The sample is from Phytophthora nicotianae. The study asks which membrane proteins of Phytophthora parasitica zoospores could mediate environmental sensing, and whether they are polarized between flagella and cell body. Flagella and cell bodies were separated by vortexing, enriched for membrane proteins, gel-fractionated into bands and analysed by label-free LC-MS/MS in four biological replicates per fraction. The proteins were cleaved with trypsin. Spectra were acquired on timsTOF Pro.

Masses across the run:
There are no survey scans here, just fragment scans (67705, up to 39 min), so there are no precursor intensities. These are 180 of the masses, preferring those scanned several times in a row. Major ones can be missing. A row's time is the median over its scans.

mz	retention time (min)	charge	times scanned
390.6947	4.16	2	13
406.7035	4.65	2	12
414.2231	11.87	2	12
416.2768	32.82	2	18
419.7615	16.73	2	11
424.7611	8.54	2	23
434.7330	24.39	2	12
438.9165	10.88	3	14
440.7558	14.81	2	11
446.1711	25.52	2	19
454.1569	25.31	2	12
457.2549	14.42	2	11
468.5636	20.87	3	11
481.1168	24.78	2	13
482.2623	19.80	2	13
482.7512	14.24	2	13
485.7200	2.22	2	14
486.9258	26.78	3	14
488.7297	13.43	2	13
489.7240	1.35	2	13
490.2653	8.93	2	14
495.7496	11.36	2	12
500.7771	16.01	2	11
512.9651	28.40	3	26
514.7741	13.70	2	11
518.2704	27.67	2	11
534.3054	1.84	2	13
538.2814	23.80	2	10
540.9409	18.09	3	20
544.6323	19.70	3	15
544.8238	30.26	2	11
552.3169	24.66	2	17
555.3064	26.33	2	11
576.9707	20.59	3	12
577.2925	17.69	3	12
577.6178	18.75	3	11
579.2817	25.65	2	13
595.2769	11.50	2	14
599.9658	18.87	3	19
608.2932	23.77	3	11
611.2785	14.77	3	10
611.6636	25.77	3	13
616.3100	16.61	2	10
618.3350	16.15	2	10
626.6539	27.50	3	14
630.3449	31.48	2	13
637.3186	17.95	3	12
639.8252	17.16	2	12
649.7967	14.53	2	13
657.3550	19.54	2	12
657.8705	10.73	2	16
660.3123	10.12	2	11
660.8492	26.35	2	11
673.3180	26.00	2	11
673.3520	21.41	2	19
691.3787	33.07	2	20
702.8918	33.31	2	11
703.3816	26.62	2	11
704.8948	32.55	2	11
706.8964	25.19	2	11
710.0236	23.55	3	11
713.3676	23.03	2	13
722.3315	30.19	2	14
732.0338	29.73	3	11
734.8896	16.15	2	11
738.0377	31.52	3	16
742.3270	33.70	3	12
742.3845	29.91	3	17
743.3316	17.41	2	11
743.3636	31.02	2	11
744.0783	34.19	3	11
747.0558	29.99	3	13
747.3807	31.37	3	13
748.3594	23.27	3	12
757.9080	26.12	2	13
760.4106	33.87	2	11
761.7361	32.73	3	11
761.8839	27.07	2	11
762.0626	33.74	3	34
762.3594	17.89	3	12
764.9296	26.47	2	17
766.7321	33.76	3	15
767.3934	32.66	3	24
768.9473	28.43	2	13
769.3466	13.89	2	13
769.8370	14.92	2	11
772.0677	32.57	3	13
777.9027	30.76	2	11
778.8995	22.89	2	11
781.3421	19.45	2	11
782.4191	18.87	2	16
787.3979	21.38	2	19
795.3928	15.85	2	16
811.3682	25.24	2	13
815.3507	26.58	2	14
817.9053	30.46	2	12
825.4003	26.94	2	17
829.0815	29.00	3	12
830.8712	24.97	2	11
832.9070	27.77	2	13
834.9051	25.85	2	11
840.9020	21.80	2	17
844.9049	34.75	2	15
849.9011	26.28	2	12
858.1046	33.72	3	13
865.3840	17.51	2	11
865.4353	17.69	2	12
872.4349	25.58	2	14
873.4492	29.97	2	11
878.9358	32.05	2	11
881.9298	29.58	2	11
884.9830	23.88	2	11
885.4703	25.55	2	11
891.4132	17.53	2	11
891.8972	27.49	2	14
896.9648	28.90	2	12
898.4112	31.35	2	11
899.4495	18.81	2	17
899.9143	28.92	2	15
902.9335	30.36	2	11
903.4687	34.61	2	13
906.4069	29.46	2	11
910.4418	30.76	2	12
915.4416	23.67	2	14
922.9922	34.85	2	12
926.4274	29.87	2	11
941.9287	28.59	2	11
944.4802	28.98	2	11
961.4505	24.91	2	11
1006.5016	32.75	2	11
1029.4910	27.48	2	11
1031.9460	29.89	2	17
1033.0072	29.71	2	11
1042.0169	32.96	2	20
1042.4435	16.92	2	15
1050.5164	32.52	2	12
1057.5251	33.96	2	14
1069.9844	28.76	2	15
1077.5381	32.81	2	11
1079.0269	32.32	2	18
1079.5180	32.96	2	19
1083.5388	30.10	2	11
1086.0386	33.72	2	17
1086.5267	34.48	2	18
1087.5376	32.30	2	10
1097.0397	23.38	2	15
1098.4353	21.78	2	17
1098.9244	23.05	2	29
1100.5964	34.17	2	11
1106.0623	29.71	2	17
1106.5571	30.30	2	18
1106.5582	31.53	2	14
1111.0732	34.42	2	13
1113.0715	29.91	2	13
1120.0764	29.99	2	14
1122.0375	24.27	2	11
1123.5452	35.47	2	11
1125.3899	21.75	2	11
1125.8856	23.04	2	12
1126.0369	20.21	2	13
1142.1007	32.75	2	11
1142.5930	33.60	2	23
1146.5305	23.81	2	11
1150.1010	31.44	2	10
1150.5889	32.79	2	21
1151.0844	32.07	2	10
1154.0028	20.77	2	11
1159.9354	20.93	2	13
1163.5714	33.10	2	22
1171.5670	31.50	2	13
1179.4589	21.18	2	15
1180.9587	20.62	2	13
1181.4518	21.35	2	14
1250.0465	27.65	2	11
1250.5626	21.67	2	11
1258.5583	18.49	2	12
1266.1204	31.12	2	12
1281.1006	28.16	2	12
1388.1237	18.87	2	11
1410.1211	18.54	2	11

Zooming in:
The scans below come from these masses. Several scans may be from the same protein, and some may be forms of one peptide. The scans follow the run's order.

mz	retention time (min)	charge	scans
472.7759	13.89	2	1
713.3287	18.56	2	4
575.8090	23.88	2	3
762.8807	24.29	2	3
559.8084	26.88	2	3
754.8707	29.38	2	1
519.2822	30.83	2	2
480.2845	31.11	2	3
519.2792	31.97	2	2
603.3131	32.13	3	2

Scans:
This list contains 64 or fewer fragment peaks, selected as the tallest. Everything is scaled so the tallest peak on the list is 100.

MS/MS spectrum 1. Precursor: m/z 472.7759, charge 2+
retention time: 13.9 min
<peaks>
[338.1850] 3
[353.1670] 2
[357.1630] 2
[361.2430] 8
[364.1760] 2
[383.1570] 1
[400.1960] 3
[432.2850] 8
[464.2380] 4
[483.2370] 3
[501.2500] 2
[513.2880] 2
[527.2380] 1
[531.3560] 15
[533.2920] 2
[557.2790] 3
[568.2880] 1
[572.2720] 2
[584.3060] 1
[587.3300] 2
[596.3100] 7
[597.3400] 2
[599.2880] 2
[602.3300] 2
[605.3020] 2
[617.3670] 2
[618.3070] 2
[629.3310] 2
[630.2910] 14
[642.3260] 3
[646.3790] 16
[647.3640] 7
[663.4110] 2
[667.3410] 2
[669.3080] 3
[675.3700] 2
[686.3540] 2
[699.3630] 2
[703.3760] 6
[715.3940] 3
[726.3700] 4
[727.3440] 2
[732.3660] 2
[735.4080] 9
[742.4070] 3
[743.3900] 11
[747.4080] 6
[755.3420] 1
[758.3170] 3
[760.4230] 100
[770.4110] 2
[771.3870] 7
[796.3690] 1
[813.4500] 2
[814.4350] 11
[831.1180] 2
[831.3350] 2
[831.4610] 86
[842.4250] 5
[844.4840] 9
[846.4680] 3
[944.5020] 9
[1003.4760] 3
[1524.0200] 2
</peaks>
Putative IDs:
1. LANDVATLK | 0.99
Source protein: PCI domain-containing protein (L915_18385, W2I277)
Peaks accounted for: {"y(3)": 361.24, "y(4)": 432.29, "y(5)": 531.36, "y(6)": 646.38, "y(7)": 760.42, "y(8)": 831.46, "b(6)": 584.31, "y(7)-H2O": 742.41, "y(7)-NH3": 743.39, "y(8)-H2O": 813.45, "y(8)-NH3": 814.44, "b(7)-H2O": 667.34}

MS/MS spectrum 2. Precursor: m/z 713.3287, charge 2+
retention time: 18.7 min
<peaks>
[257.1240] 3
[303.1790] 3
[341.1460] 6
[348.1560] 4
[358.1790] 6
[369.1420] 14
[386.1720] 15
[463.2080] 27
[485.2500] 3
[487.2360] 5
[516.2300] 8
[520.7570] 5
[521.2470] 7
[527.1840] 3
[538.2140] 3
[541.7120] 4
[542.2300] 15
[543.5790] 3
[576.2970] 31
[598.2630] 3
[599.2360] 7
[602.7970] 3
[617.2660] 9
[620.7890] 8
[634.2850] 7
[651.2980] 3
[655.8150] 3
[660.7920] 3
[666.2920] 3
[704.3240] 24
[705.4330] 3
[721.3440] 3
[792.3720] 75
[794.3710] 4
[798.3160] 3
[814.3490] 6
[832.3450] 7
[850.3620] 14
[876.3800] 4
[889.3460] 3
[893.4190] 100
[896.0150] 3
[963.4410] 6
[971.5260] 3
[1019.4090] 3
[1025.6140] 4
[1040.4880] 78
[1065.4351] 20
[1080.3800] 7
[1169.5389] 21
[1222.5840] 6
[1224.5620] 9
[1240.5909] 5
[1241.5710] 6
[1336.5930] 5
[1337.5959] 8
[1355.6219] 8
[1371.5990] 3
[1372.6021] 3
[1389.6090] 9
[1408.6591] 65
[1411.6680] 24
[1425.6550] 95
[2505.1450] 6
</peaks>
Putative IDs:
1. ANAEFTSELC[Carbamidomethyl]QR | 0.99
Source protein: 1-phosphatidylinositol 4-kinase (AM587_10007928, A0A0W8CQG8)
Peaks accounted for: {"y(2)": 303.18, "y(3)": 463.21, "y(4)": 576.30, "y(6)": 792.37, "y(7)": 893.42, "y(8)": 1040.49, "y(9)": 1169.54, "y(10)++": 620.79, "b(3)": 257.12, "b(4)": 386.17, "b(6)": 634.29, "b(8)": 850.36, "b(9)": 963.44, "y(7)-NH3": 876.38, "y(11)-H2O": 1336.59, "y(11)-NH3": 1337.60, "b(4)-NH3": 369.14, "b(6)-NH3": 617.27, "b(8)-H2O": 832.35, "parent-H2O++": 704.32, "parent": 1425.66, "int AEF": 348.16}

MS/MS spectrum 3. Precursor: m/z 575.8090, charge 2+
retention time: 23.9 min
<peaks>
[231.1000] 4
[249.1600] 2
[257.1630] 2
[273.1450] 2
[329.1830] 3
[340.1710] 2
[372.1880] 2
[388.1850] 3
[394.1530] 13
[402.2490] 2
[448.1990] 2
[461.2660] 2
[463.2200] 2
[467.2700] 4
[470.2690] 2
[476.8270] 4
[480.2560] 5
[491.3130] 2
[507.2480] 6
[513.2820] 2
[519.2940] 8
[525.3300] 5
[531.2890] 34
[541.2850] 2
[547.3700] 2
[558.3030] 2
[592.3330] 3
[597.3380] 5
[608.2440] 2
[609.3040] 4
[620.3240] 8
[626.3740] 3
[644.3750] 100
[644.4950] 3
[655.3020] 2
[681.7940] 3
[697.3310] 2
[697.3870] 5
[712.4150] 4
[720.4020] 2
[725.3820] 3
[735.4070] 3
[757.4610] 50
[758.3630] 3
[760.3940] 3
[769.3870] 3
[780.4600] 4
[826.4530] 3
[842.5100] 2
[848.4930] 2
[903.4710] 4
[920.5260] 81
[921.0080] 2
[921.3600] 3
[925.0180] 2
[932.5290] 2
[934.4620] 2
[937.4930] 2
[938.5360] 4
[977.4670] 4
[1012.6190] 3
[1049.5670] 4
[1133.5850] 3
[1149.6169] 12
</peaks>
Putative IDs:
1. TEYILEQVR | 0.99
Source protein: PCI domain-containing protein (L915_18385, W2I277)
Peaks accounted for: {"y(3)": 402.25, "y(4)": 531.29, "y(5)": 644.38, "y(6)": 757.46, "y(7)": 920.53, "y(8)": 1049.57, "b(2)": 231.10, "b(4)": 507.25, "b(5)": 620.32, "y(2)-NH3": 257.16, "y(4)-H2O": 513.28, "y(5)-H2O": 626.37, "a(5)": 592.33}

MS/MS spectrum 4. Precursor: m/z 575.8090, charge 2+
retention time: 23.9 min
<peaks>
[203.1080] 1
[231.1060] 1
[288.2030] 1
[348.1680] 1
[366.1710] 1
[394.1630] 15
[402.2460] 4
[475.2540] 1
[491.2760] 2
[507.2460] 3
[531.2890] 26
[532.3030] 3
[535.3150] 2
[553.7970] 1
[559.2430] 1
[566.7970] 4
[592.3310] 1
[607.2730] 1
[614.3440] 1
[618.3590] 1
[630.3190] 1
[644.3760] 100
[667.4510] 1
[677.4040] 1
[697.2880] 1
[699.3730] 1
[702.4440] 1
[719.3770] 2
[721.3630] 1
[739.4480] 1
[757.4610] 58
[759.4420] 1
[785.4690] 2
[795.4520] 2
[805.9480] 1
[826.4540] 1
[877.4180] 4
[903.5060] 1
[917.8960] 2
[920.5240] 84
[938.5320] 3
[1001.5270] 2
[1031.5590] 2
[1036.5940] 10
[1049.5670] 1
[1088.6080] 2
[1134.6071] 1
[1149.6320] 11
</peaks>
The same precursor as scan 3 and at about the same time. Shared peaks include scan 3's b(4), y(3), y(4), y(5), y(6), y(7) and y(8).
Putative IDs:
1. TEYILEQVR | 0.99
Source protein: PCI domain-containing protein (L915_18385, W2I277)
Peaks accounted for: {"y(3)": 402.25, "y(4)": 531.29, "y(5)": 644.38, "y(6)": 757.46, "y(7)": 920.52, "y(8)": 1049.57, "b(3)": 394.16, "b(4)": 507.25, "y(6)-H2O": 739.45, "y(7)-NH3": 903.51, "y(8)-H2O": 1031.56, "a(3)": 366.17}

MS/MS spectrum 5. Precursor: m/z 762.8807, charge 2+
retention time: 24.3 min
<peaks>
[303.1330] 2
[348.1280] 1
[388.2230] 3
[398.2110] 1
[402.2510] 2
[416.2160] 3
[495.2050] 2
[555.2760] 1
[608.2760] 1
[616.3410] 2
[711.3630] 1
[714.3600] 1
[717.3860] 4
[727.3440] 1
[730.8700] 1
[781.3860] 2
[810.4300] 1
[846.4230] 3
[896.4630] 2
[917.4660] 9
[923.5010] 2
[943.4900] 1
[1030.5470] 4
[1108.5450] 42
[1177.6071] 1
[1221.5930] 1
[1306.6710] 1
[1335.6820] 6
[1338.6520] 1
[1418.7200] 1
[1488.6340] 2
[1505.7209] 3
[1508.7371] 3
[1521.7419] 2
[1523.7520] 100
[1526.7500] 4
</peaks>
Putative IDs:
1. AM[Oxidation]EFLAETPSDAVK | 0.90
Source protein: PCI domain-containing protein (L915_18385, W2I277)
Peaks accounted for: {"y(6)": 616.34, "y(7)": 717.39, "y(8)": 846.42, "y(9)": 917.47, "y(10)": 1030.55, "y(11)": 1177.61, "y(12)": 1306.67, "y(13)++": 727.34, "b(3)": 348.13, "b(5)": 608.28, "parent-CH4SO++": 730.87}

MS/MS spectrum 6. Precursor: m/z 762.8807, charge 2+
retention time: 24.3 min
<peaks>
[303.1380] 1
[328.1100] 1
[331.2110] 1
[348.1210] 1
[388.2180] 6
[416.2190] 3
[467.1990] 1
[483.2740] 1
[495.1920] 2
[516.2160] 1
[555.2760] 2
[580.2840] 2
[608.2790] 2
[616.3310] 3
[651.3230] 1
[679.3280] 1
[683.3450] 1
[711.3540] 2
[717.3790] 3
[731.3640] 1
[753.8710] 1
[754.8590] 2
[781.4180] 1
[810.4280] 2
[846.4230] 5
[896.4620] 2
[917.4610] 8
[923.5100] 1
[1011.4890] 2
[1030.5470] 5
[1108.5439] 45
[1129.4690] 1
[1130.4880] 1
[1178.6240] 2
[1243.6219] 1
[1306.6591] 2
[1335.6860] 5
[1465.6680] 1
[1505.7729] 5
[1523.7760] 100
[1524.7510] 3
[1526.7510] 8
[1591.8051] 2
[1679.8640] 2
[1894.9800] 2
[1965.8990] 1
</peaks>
The same precursor as scan 5 and at about the same time. Recurring here: scan 5's b(3), b(5), y(6), y(7), y(8), y(9), y(10) and y(12).
Putative IDs:
1. AM[Oxidation]EFLAETPSDAVK | 0.90
Source protein: PCI domain-containing protein (L915_18385, W2I277)
Peaks accounted for: {"y(6)": 616.33, "y(7)": 717.38, "y(8)": 846.42, "y(9)": 917.46, "y(10)": 1030.55, "y(12)": 1306.66, "b(3)": 348.12, "b(4)": 495.19, "b(5)": 608.28, "a(4)": 467.20, "a(5)": 580.28, "parent-H2O++": 753.87}

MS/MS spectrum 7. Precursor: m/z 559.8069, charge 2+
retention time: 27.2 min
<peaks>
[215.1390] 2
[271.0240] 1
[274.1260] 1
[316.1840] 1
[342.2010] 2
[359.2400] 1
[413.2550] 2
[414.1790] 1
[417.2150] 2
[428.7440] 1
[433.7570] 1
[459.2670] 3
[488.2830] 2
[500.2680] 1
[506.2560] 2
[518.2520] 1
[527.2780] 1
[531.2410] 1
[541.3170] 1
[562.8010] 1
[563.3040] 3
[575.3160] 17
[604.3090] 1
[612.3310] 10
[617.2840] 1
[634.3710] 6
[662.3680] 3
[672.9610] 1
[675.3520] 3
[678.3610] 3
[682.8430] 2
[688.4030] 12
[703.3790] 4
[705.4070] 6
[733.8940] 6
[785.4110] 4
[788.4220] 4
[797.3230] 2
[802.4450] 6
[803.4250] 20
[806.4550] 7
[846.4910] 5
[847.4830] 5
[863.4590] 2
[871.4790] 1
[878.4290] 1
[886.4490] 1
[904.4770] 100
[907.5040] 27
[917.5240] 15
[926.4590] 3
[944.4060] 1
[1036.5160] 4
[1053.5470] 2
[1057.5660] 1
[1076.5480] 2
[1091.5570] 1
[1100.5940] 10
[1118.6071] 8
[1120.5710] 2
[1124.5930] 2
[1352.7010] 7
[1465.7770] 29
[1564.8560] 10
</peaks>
Putative IDs:
1. TITDISEALR | 0.99
Source protein: 1-phosphatidylinositol 4-kinase (AM587_10007928, A0A0W8CQG8)
Peaks accounted for: {"y(3)": 359.24, "y(4)": 488.28, "y(5)": 575.32, "y(6)": 688.40, "y(7)": 803.43, "y(8)": 904.48, "b(2)": 215.14, "b(3)": 316.18, "y(7)-H2O": 785.41, "parent": 1118.61}

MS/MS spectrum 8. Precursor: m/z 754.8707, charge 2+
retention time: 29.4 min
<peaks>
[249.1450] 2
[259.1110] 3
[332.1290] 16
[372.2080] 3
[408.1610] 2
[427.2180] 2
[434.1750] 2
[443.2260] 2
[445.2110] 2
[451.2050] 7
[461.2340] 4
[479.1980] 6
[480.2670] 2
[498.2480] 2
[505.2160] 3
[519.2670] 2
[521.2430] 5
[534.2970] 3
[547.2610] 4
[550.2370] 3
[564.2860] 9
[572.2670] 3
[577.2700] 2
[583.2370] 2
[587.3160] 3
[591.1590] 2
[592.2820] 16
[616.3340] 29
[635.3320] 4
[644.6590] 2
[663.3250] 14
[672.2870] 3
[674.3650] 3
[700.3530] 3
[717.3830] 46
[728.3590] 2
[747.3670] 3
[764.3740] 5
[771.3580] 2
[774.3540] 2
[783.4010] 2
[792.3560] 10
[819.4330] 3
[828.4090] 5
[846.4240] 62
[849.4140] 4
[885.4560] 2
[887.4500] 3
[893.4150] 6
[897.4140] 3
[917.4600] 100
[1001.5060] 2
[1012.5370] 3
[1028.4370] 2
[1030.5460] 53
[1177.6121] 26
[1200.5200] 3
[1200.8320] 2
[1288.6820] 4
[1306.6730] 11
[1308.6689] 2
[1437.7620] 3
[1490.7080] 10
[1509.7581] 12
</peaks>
Against scan 5, this peptide measures about 16.02 Da lighter. Shared peaks include that scan's y(6), y(7), y(8), y(9), y(10), y(11) and y(12).
Putative IDs:
1. AMEFLAETPSDAVK | 0.99
Source protein: PCI domain-containing protein (L915_18385, W2I277)
Peaks accounted for: {"y(6)": 616.33, "y(7)": 717.38, "y(8)": 846.42, "y(9)": 917.46, "y(10)": 1030.55, "y(11)": 1177.61, "y(12)": 1306.67, "b(3)": 332.13, "b(4)": 479.20, "b(5)": 592.28, "b(6)": 663.33, "b(7)": 792.36, "b(8)": 893.42, "y(7)-NH3": 700.35, "y(8)-H2O": 828.41, "y(10)-H2O": 1012.54, "b(7)-H2O": 774.35, "a(4)": 451.21, "a(5)": 564.29, "int MEF": 408.16, "int MEFL": 521.24}

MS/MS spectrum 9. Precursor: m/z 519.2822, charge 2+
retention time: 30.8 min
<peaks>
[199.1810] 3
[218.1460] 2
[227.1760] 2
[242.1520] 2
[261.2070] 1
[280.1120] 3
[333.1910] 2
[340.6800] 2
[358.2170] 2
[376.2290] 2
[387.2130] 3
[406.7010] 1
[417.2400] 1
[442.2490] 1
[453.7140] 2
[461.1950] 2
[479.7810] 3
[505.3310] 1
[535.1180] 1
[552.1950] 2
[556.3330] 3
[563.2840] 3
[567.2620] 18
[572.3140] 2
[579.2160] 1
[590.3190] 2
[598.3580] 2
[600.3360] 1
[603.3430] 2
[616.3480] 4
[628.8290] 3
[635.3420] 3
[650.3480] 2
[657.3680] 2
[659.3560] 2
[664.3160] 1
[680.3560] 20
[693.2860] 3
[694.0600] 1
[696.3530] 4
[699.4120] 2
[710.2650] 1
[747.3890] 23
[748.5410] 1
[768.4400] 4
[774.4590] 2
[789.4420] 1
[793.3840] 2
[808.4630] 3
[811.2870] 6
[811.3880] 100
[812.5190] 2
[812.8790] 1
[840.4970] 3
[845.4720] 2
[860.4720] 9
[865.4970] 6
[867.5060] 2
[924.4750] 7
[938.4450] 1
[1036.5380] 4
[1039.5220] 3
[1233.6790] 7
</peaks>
Putative IDs:
1. LLMISM[Oxidation]WK | 0.99
Source protein: 1-phosphatidylinositol 4-kinase (AM587_10007928, A0A0W8CQG8)
Peaks accounted for: {"y(2)": 333.19, "y(4)": 567.26, "y(5)": 680.36, "y(5)++": 340.68, "y(6)": 811.39, "y(7)": 924.48, "b(2)": 227.18, "b(3)": 358.22, "y(5)-CH4SO": 616.35, "y(6)-CH4SO": 747.39, "y(6)-H2O": 793.38, "y(7)-CH4SO": 860.47, "a(2)": 199.18}

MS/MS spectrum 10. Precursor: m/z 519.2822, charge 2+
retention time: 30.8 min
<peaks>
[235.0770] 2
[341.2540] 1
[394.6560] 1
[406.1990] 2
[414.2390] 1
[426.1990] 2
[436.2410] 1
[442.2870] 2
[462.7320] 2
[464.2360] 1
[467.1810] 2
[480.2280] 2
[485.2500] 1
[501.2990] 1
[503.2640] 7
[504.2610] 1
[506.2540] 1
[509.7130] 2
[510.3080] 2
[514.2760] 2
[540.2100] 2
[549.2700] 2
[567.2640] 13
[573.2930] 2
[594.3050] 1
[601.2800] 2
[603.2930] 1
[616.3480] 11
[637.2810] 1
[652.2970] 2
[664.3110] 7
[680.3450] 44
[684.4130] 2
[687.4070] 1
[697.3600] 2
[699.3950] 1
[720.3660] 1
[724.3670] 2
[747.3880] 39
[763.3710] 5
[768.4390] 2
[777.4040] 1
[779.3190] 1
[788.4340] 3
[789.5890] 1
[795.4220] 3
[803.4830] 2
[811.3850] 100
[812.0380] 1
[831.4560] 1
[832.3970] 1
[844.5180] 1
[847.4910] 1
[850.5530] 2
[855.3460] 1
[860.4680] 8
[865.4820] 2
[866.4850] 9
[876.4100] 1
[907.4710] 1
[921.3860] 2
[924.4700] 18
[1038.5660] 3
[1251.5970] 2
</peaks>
Same precursor as scan 9 and at about the same time. The peaks in common include that scan's y(4), y(5), y(6) and y(7).
Putative IDs:
1. LLMISM[Oxidation]WK | 0.99
Source protein: 1-phosphatidylinositol 4-kinase (AM587_10007928, A0A0W8CQG8)
Peaks accounted for: {"y(3)": 480.23, "y(4)": 567.26, "y(5)": 680.35, "y(6)": 811.39, "y(6)++": 406.20, "y(7)": 924.47, "y(4)-CH4SO": 503.26, "y(5)-CH4SO": 616.35, "y(6)-CH4SO": 747.39, "y(7)-CH4SO": 860.47, "int SM[Oxidation]": 235.08}

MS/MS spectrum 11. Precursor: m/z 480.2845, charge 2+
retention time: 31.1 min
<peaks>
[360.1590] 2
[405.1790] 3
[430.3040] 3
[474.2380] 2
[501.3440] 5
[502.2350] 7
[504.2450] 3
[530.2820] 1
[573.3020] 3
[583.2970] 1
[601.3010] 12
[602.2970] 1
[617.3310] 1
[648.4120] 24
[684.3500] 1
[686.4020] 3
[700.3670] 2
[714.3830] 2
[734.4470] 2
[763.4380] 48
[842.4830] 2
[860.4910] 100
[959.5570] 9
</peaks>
Putative IDs:
1. VPDFAAVLK | 0.99
Source protein: PCI domain-containing protein (L915_18385, W2I277)
Peaks accounted for: {"y(4)": 430.30, "y(5)": 501.34, "y(6)": 648.41, "y(7)": 763.44, "y(8)": 860.49, "b(6)": 601.30, "b(7)": 700.37, "y(8)-H2O": 842.48, "a(6)": 573.30, "parent": 959.56, "int PDF": 360.16, "int DFAA": 405.18, "int PDFAA": 502.24}

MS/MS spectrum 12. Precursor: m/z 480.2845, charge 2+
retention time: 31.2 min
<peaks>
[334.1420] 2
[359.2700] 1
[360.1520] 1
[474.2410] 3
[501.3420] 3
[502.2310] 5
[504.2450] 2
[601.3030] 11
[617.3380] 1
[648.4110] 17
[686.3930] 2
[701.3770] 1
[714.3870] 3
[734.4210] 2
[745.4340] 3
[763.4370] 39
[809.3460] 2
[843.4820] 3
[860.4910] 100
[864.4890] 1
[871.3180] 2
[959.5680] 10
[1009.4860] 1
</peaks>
Same precursor as scan 11 and at about the same time. Shared peaks include scan 11's b(6), y(5), y(6), y(7) and y(8).
Putative IDs:
1. VPDFAAVLK | 0.99
Source protein: PCI domain-containing protein (L915_18385, W2I277)
Peaks accounted for: {"y(3)": 359.27, "y(5)": 501.34, "y(6)": 648.41, "y(7)": 763.44, "y(8)": 860.49, "b(6)": 601.30, "y(7)-H2O": 745.43, "int DFA": 334.14, "int PDFAA": 502.23}

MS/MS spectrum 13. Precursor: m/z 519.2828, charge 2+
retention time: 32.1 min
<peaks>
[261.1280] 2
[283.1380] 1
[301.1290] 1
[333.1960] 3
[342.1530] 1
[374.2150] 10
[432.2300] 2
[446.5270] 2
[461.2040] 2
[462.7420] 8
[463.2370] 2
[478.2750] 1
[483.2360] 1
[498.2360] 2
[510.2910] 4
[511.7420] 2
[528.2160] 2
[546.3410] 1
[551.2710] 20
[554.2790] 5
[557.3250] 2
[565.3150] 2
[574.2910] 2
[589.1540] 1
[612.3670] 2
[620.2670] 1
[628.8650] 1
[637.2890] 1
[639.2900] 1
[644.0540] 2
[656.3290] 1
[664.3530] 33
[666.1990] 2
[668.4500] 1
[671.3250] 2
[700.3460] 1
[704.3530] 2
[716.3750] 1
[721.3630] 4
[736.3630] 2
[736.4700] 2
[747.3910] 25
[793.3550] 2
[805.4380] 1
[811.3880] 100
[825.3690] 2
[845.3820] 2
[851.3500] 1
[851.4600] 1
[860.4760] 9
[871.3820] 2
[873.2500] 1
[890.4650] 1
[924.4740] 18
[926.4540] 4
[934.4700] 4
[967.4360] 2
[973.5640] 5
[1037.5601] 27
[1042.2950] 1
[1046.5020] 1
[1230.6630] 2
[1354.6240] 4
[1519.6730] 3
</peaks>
Same precursor as scan 9. A modification may sit on another residue here, which would move the fragments between the two sites. The peaks in common include that scan's y(2), y(6) and y(7).
Putative IDs:
1. LLM[Oxidation]ISMWK | 0.98
Source protein: 1-phosphatidylinositol 4-kinase (AM587_10007928, A0A0W8CQG8)
Peaks accounted for: {"y(2)": 333.20, "y(4)": 551.27, "y(5)": 664.35, "y(6)": 811.39, "y(7)": 924.47, "y(7)++": 462.74, "b(3)": 374.22, "y(6)-CH4SO": 747.39, "y(7)-CH4SO": 860.48, "parent": 1037.56, "int LM[Oxidation]": 261.13}

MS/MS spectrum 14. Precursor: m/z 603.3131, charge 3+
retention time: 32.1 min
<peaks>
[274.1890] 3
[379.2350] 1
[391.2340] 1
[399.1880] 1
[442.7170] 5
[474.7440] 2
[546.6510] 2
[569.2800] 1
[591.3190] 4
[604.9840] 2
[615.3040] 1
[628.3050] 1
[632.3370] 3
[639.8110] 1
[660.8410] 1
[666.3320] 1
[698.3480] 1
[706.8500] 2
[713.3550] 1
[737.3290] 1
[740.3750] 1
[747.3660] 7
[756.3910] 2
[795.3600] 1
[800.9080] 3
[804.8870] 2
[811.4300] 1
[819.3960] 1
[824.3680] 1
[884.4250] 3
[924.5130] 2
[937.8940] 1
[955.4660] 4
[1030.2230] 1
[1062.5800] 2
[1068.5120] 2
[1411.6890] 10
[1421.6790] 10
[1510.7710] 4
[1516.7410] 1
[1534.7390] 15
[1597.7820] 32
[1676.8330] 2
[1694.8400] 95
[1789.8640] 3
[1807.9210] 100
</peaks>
Putative IDs:
1. LPSVDDILAHDGSVDVR | 0.99
Source protein: 1-phosphatidylinositol 4-kinase (AM587_10007928, A0A0W8CQG8)
Peaks accounted for: {"y(2)": 274.19, "y(6)": 632.34, "y(7)": 747.37, "y(8)": 884.43, "y(8)++": 442.72, "y(9)": 955.47, "y(11)++": 591.32, "y(13)": 1411.69, "y(14)": 1510.77, "y(15)": 1597.78, "y(16)": 1694.84, "b(7)": 740.38, "b(9)": 924.51, "b(15)": 1534.74, "y(6)-NH3": 615.30, "y(16)-H2O": 1676.83, "b(4)-H2O": 379.24, "b(15)-H2O": 1516.74, "parent": 1807.92, "int PSVD": 399.19}

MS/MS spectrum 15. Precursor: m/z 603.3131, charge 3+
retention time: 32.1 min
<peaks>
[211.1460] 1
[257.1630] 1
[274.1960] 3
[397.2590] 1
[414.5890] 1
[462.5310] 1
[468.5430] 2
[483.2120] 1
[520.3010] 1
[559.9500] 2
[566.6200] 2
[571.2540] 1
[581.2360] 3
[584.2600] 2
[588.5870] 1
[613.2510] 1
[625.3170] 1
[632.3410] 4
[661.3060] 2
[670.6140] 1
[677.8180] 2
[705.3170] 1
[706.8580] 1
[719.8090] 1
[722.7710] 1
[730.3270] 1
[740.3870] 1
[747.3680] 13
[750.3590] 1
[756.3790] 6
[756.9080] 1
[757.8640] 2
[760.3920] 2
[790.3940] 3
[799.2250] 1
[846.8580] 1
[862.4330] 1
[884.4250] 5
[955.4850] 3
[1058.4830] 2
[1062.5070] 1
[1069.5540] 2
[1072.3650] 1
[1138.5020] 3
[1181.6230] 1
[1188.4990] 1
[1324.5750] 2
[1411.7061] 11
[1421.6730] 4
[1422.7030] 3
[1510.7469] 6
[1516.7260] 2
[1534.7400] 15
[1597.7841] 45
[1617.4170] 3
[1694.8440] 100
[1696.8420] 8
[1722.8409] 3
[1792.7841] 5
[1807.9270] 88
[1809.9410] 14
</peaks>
Same precursor as scan 14 and at about the same time. Recurring here: scan 14's b(15), y(6), y(7), y(8), y(13), y(14), y(15) and y(16).
Putative IDs:
1. LPSVDDILAHDGSVDVR | 0.99
Source protein: 1-phosphatidylinositol 4-kinase (AM587_10007928, A0A0W8CQG8)
Peaks accounted for: {"y(6)": 632.34, "y(7)": 747.37, "y(8)": 884.43, "y(11)": 1181.62, "y(13)": 1411.71, "y(14)": 1510.75, "y(15)": 1597.78, "y(16)": 1694.84, "b(2)": 211.15, "b(7)": 740.39, "b(15)": 1534.74, "y(2)-NH3": 257.16, "y(7)-NH3": 730.33, "y(15)-H2O++": 790.39, "b(15)-H2O": 1516.73, "parent": 1807.93}

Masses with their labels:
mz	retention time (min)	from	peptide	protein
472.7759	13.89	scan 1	LANDVATLK	PCI domain-containing protein (W2I277)
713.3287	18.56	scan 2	ANAEFTSELC[Carbamidomethyl]QR	1-phosphatidylinositol 4-kinase (A0A0W8CQG8)
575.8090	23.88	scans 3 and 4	TEYILEQVR	PCI domain-containing protein (W2I277)
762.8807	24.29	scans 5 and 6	AM[Oxidation]EFLAETPSDAVK	PCI domain-containing protein (W2I277)
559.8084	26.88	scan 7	TITDISEALR	1-phosphatidylinositol 4-kinase (A0A0W8CQG8)
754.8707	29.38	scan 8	AMEFLAETPSDAVK	PCI domain-containing protein (W2I277)
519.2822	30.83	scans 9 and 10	LLMISM[Oxidation]WK	1-phosphatidylinositol 4-kinase (A0A0W8CQG8)
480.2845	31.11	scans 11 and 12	VPDFAAVLK	PCI domain-containing protein (W2I277)
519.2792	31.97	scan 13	LLM[Oxidation]ISMWK	1-phosphatidylinositol 4-kinase (A0A0W8CQG8)
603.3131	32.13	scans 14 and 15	LPSVDDILAHDGSVDVR	1-phosphatidylinositol 4-kinase (A0A0W8CQG8)

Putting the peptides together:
- Scans 1, 3, 4, 5, 6, 8, 11 and 12: 4 peptides of PCI domain-containing protein (L915_18385, W2I277). These scans cover residues 48-56, 100-113, 175-183 and 291-299 of its 437 residues.
- Scans 2, 7, 9, 10, 13, 14 and 15: 4 peptides of 1-phosphatidylinositol 4-kinase (AM587_10007928, A0A0W8CQG8). These scans cover residues 34-58, 61-72 and 448-457 of its 906 residues.